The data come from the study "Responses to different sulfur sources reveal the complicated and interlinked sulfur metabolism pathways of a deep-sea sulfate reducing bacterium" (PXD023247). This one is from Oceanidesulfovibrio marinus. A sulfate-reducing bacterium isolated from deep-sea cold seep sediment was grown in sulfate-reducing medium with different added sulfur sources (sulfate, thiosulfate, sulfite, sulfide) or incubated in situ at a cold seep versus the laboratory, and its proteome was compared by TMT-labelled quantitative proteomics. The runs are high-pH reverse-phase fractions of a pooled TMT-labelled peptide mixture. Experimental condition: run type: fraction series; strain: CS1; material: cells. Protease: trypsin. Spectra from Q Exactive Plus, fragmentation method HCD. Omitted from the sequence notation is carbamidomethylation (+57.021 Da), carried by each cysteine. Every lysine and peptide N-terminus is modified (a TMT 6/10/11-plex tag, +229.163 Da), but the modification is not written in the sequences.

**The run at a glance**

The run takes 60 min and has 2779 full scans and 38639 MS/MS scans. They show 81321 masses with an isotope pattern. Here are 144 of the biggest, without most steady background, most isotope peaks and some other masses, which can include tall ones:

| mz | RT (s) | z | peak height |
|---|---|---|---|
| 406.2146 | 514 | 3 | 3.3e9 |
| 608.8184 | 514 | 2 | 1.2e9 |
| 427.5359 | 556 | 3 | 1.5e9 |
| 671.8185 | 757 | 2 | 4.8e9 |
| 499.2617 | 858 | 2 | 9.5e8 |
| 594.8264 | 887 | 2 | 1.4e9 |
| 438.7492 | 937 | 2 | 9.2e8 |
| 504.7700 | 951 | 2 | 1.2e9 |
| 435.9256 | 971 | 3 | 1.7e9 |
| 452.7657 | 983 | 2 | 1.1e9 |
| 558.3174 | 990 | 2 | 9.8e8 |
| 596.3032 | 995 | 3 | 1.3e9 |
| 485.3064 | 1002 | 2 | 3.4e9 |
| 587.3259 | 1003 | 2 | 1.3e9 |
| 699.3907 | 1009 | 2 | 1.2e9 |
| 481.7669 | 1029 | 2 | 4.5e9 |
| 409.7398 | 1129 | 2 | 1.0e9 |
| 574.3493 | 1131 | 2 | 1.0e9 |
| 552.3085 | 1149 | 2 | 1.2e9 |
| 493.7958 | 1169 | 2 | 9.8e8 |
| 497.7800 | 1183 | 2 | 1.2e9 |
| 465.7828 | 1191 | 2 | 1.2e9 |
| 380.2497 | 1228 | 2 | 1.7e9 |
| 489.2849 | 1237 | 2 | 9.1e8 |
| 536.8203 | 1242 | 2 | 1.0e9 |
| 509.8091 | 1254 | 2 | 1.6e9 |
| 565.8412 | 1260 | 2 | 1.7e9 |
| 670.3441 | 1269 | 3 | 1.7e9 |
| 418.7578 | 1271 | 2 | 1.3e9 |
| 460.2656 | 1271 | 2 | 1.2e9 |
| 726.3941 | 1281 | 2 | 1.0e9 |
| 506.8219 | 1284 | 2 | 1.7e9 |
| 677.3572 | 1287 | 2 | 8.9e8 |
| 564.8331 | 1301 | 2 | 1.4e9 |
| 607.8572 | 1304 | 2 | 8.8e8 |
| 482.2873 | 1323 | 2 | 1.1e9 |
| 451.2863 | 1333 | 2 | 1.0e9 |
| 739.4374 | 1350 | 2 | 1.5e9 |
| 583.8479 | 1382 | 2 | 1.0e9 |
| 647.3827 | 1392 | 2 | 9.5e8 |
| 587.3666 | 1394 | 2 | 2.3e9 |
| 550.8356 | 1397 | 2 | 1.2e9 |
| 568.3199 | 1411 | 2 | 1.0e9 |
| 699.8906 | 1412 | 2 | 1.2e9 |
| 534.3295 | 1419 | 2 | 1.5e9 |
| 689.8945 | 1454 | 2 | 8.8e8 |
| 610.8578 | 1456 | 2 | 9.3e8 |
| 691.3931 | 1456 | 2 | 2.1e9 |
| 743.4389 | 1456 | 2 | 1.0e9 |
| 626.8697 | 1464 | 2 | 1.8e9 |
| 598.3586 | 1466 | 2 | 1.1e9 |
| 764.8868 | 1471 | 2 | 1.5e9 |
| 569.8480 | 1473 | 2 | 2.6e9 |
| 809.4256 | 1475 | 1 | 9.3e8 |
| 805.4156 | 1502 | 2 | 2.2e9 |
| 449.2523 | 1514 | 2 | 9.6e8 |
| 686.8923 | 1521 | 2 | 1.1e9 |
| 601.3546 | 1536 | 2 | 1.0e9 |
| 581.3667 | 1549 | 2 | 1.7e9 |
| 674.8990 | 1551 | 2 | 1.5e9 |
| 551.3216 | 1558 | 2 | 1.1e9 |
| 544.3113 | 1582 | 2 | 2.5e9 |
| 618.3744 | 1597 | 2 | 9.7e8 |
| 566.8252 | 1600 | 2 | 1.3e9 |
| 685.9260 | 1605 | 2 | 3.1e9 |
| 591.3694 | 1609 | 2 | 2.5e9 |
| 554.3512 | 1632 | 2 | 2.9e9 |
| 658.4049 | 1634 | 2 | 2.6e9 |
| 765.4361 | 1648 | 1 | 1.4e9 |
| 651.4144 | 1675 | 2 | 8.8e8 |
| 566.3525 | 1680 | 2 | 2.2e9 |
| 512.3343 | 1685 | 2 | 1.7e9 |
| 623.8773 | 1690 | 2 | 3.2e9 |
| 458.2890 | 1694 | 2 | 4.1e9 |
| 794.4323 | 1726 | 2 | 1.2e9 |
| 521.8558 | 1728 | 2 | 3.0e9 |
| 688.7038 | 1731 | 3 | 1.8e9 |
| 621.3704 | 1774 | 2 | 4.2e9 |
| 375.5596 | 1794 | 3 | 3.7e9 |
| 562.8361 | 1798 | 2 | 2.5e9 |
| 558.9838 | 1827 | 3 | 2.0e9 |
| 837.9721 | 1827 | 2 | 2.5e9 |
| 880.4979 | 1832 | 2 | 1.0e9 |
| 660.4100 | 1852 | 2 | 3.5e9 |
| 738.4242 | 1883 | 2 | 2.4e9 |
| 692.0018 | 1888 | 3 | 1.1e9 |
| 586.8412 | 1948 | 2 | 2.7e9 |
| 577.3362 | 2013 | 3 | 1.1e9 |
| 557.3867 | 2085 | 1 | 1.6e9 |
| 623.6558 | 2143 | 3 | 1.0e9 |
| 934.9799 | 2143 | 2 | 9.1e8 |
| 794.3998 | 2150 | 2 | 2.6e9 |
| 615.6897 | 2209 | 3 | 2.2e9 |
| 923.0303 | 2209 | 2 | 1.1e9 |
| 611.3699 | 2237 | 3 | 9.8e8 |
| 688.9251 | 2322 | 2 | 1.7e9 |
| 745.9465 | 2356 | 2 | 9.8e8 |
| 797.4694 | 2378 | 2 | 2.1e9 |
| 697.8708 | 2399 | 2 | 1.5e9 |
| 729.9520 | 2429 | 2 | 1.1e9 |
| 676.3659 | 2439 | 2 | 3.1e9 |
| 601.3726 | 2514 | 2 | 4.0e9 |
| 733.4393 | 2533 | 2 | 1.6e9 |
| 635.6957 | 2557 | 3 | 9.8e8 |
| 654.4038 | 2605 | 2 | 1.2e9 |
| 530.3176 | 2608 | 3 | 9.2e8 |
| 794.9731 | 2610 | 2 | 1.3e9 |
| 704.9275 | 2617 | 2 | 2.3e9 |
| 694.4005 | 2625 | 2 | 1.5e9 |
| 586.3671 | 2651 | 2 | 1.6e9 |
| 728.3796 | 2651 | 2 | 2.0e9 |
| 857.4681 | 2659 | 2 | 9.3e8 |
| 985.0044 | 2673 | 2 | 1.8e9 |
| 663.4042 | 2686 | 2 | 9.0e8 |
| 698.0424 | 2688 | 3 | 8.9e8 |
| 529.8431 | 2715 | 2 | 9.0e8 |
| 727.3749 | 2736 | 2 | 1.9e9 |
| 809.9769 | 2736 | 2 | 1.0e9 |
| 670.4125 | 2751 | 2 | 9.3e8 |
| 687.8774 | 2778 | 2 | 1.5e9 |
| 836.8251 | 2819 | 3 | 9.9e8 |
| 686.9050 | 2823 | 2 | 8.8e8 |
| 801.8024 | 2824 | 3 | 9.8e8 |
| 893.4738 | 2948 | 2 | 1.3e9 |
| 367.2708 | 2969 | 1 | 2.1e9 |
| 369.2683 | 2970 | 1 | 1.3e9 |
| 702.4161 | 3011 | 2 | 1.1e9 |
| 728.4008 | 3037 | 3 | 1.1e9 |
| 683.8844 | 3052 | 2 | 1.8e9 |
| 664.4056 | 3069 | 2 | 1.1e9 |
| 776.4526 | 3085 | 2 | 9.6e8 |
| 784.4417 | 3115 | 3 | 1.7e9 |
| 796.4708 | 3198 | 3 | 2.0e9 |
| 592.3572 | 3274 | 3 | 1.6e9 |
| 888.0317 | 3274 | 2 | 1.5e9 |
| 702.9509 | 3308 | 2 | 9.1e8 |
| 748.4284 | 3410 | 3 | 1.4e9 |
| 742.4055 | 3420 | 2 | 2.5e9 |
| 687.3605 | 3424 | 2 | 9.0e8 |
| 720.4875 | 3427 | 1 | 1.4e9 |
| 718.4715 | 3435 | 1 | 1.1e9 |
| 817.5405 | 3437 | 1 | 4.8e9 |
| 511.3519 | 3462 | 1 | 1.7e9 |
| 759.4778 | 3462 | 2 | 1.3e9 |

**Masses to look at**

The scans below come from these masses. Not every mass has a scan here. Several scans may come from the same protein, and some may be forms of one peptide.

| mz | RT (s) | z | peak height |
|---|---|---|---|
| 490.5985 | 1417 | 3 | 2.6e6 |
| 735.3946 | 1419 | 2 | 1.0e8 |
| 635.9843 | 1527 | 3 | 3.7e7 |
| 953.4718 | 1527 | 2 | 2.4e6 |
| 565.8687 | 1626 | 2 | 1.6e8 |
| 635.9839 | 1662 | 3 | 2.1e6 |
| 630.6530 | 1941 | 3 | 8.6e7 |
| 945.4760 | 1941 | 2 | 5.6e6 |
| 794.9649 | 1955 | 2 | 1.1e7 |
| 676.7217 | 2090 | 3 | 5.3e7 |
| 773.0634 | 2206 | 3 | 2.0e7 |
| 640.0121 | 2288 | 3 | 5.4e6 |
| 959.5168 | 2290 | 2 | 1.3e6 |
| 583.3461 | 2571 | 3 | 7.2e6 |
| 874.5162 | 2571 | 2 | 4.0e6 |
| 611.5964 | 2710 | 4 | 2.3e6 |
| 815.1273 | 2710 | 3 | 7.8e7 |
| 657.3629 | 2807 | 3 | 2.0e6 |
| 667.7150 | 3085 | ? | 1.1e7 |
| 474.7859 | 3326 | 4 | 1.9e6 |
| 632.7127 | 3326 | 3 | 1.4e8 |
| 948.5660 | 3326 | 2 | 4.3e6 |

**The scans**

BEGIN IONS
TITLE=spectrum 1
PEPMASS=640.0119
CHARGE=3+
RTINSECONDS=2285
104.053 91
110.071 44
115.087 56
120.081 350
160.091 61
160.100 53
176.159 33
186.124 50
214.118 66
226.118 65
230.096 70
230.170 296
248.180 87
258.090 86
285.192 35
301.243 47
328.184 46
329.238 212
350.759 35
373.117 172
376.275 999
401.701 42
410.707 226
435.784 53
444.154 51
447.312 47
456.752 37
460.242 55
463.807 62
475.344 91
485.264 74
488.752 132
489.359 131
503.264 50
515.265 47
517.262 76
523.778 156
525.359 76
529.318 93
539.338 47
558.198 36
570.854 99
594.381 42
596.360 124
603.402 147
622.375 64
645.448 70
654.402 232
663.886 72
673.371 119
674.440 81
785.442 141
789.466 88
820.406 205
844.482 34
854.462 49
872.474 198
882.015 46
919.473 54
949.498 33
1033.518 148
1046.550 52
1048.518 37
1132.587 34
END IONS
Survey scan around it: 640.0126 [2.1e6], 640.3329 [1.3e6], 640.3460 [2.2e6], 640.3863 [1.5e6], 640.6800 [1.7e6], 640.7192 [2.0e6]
Identified fragments: 104.053 [Imm-M] | 230.096 [int(PC-28)] | 230.170 [cleaved tag] | 258.090 [int(PC)] | 301.243 [a1] | 329.238 [b1] | 373.117 [int(PCD)] | 376.275 [y1] | 444.154 [int(PCDA)] | 489.359 [y2] | 515.265 [y7-17^2+] | 523.778 [y7^2+] | 525.359 [b3] | 558.198 [int(PCDAN)] | 603.402 [y3] | 654.402 [b4] | 674.440 [y4] | 785.442 [b5] | 789.466 [y5] | 844.482 [a6] | 854.462 [b6-18] | 872.474 [b6] | 949.498 [y6] | 1046.550 [y7]
Proposed peptide: VPVEMSPCDANIK, probability 0.99

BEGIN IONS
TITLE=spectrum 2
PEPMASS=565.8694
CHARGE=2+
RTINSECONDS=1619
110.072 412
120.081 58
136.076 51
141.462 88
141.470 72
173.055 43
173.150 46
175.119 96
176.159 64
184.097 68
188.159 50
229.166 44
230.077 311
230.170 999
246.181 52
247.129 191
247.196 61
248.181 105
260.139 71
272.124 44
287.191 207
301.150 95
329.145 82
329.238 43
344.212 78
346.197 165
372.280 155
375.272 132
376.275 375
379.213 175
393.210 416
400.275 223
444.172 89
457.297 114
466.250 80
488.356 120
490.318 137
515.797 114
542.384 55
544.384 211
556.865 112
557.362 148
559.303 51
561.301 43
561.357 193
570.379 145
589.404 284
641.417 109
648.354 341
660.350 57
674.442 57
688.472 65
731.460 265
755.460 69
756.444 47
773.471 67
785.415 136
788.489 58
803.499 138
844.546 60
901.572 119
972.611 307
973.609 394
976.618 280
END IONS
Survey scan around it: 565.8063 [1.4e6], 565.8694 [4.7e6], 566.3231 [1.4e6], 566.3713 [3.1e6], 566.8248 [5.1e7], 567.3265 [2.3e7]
Identified fragments: 230.170 [cleaved tag] | 287.191 [b1] | 372.280 [a2] | 376.275 [y1] | 400.275 [b2] | 457.297 [b3] | 490.318 [y2] | 542.384 [a4] | 556.865 [precursor-18^2+] | 557.362 [precursor-18^2+ isotope] | 561.357 [y3] | 570.379 [b4] | 641.417 [b5] | 674.442 [y4] | 731.460 [y5] | 755.460 [b6] | 844.546 [y6]
Proposed peptide: GIGLANK, probability 0.99

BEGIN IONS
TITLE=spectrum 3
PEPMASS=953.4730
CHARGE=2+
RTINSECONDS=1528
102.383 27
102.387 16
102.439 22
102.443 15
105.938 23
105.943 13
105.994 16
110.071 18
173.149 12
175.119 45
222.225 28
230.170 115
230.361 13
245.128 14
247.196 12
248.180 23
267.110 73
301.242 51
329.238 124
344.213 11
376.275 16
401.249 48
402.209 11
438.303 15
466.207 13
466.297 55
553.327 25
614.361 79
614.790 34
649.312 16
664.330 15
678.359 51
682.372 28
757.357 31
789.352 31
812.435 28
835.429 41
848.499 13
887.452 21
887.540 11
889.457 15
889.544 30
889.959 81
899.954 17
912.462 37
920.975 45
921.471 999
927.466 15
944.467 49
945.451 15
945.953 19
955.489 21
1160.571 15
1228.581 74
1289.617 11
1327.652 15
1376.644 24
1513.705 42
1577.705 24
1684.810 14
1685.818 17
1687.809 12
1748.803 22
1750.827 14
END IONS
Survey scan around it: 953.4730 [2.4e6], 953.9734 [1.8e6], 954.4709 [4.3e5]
Identified fragments: 110.071 [Imm-H] | 175.119 [y1] | 230.170 [cleaved tag] | 301.242 [a1] | 329.238 [b1] | 402.209 [y4-64] | 438.303 [a2] | 466.207 [y4] | 466.297 [b2] | 553.327 [b3] | 614.361 [y6-64] | 614.790 [b9^2+] | 664.330 [b10^2+] | 678.359 [y6] | 682.372 [b4] | 757.357 [y14-64^2+] | 789.352 [y14^2+] | 887.452 [y9-64] | 921.471 [precursor-64^2+] | 944.467 [precursor-18^2+] | 955.489 [b6] | 1160.571 [y11-64] | 1228.581 [b9] | 1289.617 [y12-64] | 1327.652 [b10] | 1376.644 [y13-64] | 1513.705 [y14-64] | 1577.705 [y14]
Proposed peptide: VHSECLTGDVLGSM(ox)R, probability 0.99

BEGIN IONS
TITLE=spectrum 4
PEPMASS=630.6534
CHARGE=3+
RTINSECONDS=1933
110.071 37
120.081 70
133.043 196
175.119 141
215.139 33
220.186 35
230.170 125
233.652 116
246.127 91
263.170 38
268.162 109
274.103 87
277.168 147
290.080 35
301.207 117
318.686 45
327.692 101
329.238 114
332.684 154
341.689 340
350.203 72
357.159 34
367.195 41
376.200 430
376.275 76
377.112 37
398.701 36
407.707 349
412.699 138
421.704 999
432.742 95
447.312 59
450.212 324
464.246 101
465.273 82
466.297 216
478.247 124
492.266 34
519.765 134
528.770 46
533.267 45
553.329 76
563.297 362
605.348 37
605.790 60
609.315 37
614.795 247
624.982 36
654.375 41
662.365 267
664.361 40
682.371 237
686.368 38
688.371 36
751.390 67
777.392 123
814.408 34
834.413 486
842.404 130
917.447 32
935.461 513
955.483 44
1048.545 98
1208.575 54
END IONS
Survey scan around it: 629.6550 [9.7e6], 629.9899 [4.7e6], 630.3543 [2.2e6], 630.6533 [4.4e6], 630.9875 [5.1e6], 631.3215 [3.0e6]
Compared with scan 3, the neutral mass is about 15.99 Da lighter. Recurring here: that scan's b1, b2, b3, b4, b6, b9^2+ and y1. Moved by the same mass: scan 3's y4 to 450.212, y6 to 662.365.
Identified fragments: 110.071 [Imm-H] | 133.043 [Imm-C(cam)] | 175.119 [y1] | 215.139 [int(LT)] | 230.170 [cleaved tag] | 233.652 [b2^2+] | 268.162 [b3-18^2+] | 274.103 [int(TGD)] | 277.168 [b3^2+] | 290.080 [int(EC)] | 329.238 [b1] | 332.684 [b4-18^2+] | 341.689 [b4^2+] | 377.112 [int(SEC)] | 412.699 [b5-18^2+] | 421.704 [b5^2+] | 450.212 [y4] | 466.297 [b2] | 478.247 [b6^2+] | 519.765 [b7-18^2+] | 528.770 [b7^2+] | 553.329 [b3] | 563.297 [y5] | 605.790 [b9-18^2+] | 614.795 [b9^2+] | 624.982 [precursor-17^3+] | 654.375 [a4] | 662.365 [y6] | 664.361 [b4-18] | 682.371 [b4] | 777.392 [y7] | 814.408 [a5] | 834.413 [y8] | 842.404 [b5] | 917.447 [y9-18] | 935.461 [y9] | 955.483 [b6] | 1048.545 [y10] | 1208.575 [y11]
Proposed peptide: VHSECLTGDVLGSMR, probability 0.99

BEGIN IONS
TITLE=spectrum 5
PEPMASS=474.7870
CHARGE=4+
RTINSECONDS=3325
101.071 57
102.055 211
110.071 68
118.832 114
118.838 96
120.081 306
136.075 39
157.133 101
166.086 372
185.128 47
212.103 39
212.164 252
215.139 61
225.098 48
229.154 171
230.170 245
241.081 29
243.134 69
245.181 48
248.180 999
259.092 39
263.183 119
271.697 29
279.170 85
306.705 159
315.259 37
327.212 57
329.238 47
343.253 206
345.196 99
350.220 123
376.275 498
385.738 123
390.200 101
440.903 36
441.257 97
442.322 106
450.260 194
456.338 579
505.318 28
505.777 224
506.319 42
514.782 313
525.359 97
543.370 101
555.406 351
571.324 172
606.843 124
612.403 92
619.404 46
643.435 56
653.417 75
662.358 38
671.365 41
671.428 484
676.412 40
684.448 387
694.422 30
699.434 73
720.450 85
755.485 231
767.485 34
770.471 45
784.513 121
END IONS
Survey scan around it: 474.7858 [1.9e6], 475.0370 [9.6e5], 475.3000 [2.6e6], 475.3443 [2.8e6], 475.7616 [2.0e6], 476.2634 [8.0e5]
Identified fragments: 102.055 [Imm-E] | 110.071 [Imm-H] | 157.133 [int(AL-28)] | 185.128 [int(AL)] | 215.139 [int(LE-28)] | 225.098 [int(SH)] | 230.170 [cleaved tag] | 241.081 [int(EE-18)] | 243.134 [int(LE)] | 259.092 [int(EE)] | 306.705 [y3^2+] | 315.259 [a1] | 343.253 [b1] | 350.220 [y4^2+] | 376.275 [y1] | 385.738 [y5^2+] | 441.257 [y6-18^2+] | 450.260 [y6^2+] | 456.338 [b2] | 505.777 [y7-18^2+] | 514.782 [y7^2+] | 555.406 [b3] | 571.324 [y8^2+] | 606.843 [y9^2+] | 612.403 [y3] | 662.358 [y10-18^2+] | 671.365 [y10^2+] | 684.448 [b4] | 699.434 [y4] | 755.485 [b5] | 770.471 [y5]
Proposed peptide: LLVEALEEASHVK, probability 0.99

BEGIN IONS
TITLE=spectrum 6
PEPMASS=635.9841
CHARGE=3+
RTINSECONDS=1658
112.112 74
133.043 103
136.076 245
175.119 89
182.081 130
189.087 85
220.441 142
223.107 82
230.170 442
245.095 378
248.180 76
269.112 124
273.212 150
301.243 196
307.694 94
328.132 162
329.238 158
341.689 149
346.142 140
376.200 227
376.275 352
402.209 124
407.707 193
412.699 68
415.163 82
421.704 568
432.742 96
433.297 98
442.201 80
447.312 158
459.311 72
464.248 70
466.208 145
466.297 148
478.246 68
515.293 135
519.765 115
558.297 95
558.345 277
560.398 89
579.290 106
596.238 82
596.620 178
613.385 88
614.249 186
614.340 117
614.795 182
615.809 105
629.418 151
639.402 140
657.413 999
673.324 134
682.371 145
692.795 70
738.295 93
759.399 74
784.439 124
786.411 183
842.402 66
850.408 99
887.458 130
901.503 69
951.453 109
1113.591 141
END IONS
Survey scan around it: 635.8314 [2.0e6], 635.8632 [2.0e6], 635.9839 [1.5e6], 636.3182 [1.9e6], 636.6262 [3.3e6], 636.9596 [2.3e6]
The same neutral mass as scan 3, in a different charge state, but 2 min later. Recurring here: scan 3's b1, b2, b4, b9^2+, y1 and y4.
Identified fragments: 133.043 [Imm-C(cam)] | 175.119 [y1] | 230.170 [cleaved tag] | 301.243 [a1] | 329.238 [b1] | 341.689 [b4^2+] | 402.209 [y4-64] | 412.699 [b5-18^2+] | 421.704 [b5^2+] | 466.208 [y4] | 466.297 [b2] | 478.246 [b6^2+] | 515.293 [y5-64] | 519.765 [b7-18^2+] | 579.290 [y5] | 614.795 [b9^2+] | 682.371 [b4] | 786.411 [y8-64] | 842.402 [b5] | 850.408 [y8] | 887.458 [y9-64] | 951.453 [y9]
Proposed peptide: VHSECLTGDVLGSM(ox)R, probability 0.99

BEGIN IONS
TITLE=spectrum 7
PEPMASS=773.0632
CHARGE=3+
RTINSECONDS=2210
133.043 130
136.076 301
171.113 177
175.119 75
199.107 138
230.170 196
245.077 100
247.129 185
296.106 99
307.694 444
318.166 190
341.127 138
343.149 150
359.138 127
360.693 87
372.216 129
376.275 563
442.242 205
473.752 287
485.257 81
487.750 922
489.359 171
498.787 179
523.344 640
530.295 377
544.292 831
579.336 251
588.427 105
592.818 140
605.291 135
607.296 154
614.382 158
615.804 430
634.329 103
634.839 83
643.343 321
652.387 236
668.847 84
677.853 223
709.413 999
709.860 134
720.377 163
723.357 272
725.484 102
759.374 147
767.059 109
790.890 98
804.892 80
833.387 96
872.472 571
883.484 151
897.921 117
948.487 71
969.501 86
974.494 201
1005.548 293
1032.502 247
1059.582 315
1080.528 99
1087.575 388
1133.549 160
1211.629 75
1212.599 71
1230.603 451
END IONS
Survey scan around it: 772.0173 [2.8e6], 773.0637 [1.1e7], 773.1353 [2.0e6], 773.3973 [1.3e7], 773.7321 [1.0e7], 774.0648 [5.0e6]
Identified fragments: 133.043 [Imm-C(cam)] | 136.076 [Imm-Y] | 171.113 [int(PT-28)] | 199.107 [int(PT)] | 230.170 [cleaved tag] | 245.077 [int(DE)] | 307.694 [b3^2+] | 341.127 [int(PTC-18)] | 359.138 [int(PTC)] | 372.216 [b4^2+] | 376.275 [y1] | 487.750 [b6^2+] | 523.344 [y2] | 544.292 [b7^2+] | 592.818 [b8^2+] | 607.296 [y8-17^2+] | 614.382 [b3] | 615.804 [y8^2+] | 643.343 [b9^2+] | 652.387 [y3] | 709.413 [y4] | 723.357 [b10^2+] | 767.059 [precursor-18^3+] | 804.892 [b11^2+] | 872.472 [y5] | 897.921 [b13^2+] | 974.494 [b6] | 1032.502 [y6] | 1059.582 [a7] | 1087.575 [b7] | 1133.549 [y7] | 1212.599 [y8-18] | 1230.603 [y8]
Proposed peptide: RIDEACLPTCYGEFK, probability 0.99

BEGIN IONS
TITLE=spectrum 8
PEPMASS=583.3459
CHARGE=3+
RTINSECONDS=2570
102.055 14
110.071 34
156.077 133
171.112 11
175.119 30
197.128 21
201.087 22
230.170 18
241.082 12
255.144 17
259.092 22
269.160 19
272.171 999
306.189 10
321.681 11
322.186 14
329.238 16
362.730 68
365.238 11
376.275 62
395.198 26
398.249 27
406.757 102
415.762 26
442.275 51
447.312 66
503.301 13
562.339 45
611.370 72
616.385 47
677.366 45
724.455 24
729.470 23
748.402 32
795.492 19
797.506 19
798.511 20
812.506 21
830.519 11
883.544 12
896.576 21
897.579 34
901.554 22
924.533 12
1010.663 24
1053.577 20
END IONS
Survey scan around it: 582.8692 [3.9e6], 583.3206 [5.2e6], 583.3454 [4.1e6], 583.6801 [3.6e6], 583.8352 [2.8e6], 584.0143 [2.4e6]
Identified fragments: 230.170 [cleaved tag] | 376.275 [y1] | 447.312 [y2] | 503.301 [b3] | 562.339 [y3] | 616.385 [b4] | 677.366 [y4] | 729.470 [b5] | 748.402 [y5] | 812.506 [b6-18] | 830.519 [b6] | 883.544 [b7-18] | 901.554 [b7]
Proposed peptide: ATTILTAVADN(deam)AK, probability 0.99

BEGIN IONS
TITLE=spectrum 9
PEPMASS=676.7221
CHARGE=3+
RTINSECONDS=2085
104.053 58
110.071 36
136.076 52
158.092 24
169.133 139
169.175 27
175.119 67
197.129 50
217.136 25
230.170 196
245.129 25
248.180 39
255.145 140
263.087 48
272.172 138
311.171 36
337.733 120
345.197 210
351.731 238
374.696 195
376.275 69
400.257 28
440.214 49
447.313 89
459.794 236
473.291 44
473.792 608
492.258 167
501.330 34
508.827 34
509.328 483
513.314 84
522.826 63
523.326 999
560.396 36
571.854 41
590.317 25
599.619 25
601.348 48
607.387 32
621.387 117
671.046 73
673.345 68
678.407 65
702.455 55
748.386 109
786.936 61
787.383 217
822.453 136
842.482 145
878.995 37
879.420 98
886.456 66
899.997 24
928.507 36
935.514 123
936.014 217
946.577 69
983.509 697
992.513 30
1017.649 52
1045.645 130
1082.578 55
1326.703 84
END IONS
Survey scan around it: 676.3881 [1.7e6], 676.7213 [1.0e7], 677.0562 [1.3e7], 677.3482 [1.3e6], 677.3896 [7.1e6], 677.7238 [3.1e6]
Identified fragments: 158.092 [y1-17] | 169.133 [int(VP-28)] | 175.119 [y1] | 197.129 [int(VP)] | 230.170 [cleaved tag] | 245.129 [int(PF)] | 255.145 [y2-17] | 272.172 [y2] | 311.171 [int(PVN)] | 345.197 [b1] | 351.731 [b2^2+] | 400.257 [b3^2+] | 473.792 [b4^2+] | 492.258 [y9^2+] | 513.314 [y5] | 523.326 [b5^2+] | 571.854 [b6^2+] | 621.387 [b7^2+] | 671.046 [precursor-17^3+] | 673.345 [y6] | 678.407 [b8^2+] | 702.455 [b2] | 786.936 [b10^2+] | 787.383 [y7] | 822.453 [b11^2+] | 842.482 [y13^2+] | 878.995 [b12^2+] | 886.456 [y8] | 946.577 [b4] | 983.509 [y9] | 1017.649 [a5] | 1045.645 [b5] | 1082.578 [y10] | 1326.703 [y12]
Proposed peptide: DKPFVPVNCGAIPR, probability 0.99

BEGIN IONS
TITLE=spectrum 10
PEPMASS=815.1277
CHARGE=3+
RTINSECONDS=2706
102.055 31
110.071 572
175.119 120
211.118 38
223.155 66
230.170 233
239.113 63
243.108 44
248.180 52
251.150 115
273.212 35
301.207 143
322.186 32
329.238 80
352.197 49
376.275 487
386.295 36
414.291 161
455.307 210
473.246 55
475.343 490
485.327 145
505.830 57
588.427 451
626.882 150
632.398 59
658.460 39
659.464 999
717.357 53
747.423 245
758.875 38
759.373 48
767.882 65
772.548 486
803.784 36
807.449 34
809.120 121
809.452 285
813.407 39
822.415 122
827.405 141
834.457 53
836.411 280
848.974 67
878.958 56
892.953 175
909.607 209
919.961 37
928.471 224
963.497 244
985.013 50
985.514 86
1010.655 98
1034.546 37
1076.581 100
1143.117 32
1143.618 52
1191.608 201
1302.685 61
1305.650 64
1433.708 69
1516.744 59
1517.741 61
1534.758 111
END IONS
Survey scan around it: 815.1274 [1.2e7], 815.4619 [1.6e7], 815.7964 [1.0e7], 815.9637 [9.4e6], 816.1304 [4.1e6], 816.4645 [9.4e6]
Identified fragments: 102.055 [Imm-E] | 110.071 [Imm-H] | 211.118 [int(TH-28)] | 223.155 [int(HL-28)] | 230.170 [cleaved tag] | 239.113 [int(TH)] | 243.108 [int(NQ)] | 251.150 [int(HL)] | 273.212 [a1] | 301.207 [b1] | 322.186 [int(HLA)] | 352.197 [int(THL)] | 376.275 [y1] | 386.295 [a2] | 414.291 [b2] | 455.307 [y6^2+] | 475.343 [y2] | 485.327 [b3] | 505.830 [y7^2+] | 588.427 [y3] | 626.882 [y9^2+] | 632.398 [b4] | 659.464 [y4] | 747.423 [b5] | 772.548 [y5] | 809.120 [precursor-18^3+] | 809.452 [precursor-17^3+] | 827.405 [b13-18^2+] | 834.457 [b6] | 836.411 [b13^2+] | 848.974 [y13^2+] | 892.953 [b14^2+] | 909.607 [y6] | 919.961 [b15-17^2+] | 928.471 [b15^2+] | 963.497 [b7] | 985.013 [b16^2+] | 985.514 [b16^2+ isotope] | 1010.655 [y7] | 1034.546 [b17^2+] | 1076.581 [b8] | 1191.608 [b9] | 1305.650 [b10] | 1433.708 [b11] | 1516.744 [b12-18] | 1517.741 [b12-17] | 1534.758 [b12]
Proposed peptide: AIAFDSEIDNQTHLAIVK, probability 0.99

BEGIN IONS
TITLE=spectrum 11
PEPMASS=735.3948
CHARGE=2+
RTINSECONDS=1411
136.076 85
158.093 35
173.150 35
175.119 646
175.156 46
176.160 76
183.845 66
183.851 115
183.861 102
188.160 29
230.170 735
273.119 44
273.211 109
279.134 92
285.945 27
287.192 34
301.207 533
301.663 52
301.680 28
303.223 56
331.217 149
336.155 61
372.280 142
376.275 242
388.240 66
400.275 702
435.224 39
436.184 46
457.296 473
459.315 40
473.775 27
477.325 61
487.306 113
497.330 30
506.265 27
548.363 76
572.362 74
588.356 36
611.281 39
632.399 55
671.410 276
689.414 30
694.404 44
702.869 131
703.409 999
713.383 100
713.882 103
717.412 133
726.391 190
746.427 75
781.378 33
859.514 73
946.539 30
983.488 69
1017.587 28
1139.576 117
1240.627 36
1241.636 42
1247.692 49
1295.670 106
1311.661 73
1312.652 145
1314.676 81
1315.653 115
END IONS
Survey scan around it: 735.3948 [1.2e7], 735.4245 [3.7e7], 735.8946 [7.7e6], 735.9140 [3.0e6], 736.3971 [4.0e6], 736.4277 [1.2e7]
Identified fragments: 136.076 [Imm-Y] | 158.093 [y1-17] | 175.119 [y1] | 230.170 [cleaved tag] | 273.119 [y2-17] | 303.223 [a1] | 331.217 [b1] | 388.240 [b2] | 435.224 [int(ISAY)] | 436.184 [y3-17] | 459.315 [a3] | 487.306 [b3] | 588.356 [b4] | 611.281 [y5] | 689.414 [b5] | 726.391 [precursor-18^2+] | 746.427 [b6] | 781.378 [y7] | 859.514 [b7] | 946.539 [b8] | 983.488 [y9] | 1017.587 [b9] | 1139.576 [y11] | 1295.670 [b11]
Proposed peptide: TGVTTGISAYDR, probability 0.99

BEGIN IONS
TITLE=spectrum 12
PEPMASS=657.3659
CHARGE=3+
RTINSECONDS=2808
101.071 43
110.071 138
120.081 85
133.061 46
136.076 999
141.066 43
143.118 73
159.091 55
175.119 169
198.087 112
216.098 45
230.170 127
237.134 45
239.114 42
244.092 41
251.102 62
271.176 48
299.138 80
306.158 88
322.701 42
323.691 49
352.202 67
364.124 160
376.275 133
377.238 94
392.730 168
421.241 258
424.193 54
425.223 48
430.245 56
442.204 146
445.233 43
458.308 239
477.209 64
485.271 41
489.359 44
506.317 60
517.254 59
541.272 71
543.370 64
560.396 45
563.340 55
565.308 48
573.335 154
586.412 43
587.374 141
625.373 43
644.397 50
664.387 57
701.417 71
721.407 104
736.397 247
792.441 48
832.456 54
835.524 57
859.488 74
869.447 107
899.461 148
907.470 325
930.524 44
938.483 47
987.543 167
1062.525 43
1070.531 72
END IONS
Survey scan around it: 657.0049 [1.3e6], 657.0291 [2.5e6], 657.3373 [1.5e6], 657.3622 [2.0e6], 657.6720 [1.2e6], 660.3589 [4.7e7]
Identified fragments: no ion series assigned
Proposed peptide: not identified

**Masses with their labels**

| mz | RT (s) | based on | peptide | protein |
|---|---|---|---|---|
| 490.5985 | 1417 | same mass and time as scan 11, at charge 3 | TGVTTGISAYDR | ribBA |
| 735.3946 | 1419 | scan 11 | TGVTTGISAYDR | ribBA |
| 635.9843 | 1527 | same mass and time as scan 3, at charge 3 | VHSECLTGDVLGSM(ox)R | ribBA |
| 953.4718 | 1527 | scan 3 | VHSECLTGDVLGSM(ox)R | ribBA |
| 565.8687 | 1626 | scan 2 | GIGLANK | ribBA |
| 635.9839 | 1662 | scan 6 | VHSECLTGDVLGSM(ox)R | ribBA |
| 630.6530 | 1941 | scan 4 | VHSECLTGDVLGSMR | ribBA |
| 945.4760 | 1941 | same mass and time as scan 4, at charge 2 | VHSECLTGDVLGSMR | ribBA |
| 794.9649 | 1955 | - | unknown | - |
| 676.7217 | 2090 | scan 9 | DKPFVPVNCGAIPR | AAA family ATPase (A0A6P1ZH46) |
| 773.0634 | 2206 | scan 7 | RIDEACLPTCYGEFK | ribBA |
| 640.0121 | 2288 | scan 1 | VPVEMSPCDANIK | ribBA |
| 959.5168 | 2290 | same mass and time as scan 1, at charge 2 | VPVEMSPCDANIK | ribBA |
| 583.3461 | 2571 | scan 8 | ATTILTAVADN(deam)AK | ribBA |
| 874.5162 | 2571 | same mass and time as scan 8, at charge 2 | ATTILTAVADN(deam)AK | ribBA |
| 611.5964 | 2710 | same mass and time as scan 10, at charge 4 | AIAFDSEIDNQTHLAIVK | ribBA |
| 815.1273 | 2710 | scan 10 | AIAFDSEIDNQTHLAIVK | ribBA |
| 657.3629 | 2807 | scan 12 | unknown | - |
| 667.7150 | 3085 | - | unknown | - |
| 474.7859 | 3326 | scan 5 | LLVEALEEASHVK | AAA family ATPase (A0A6P1ZH46) |
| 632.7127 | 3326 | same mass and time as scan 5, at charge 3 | LLVEALEEASHVK | AAA family ATPase (A0A6P1ZH46) |
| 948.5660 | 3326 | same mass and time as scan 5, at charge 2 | LLVEALEEASHVK | AAA family ATPase (A0A6P1ZH46) |

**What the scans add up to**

- Scans 1, 2, 3, 4, 6, 7, 8, 10 and 11: 7 peptides of Riboflavin biosynthesis protein RibBA (ribBA, A0A6M4X8P4). These scans cover residues 93-117, 209-241, 254-268, 299-305 and 373-385 of its 413 residues.
- Scans 5 and 9: 2 peptides of AAA family ATPase (DQK91_09810, A0A6P1ZH46). These scans cover residues 57-70 and 298-310 of its 335 residues.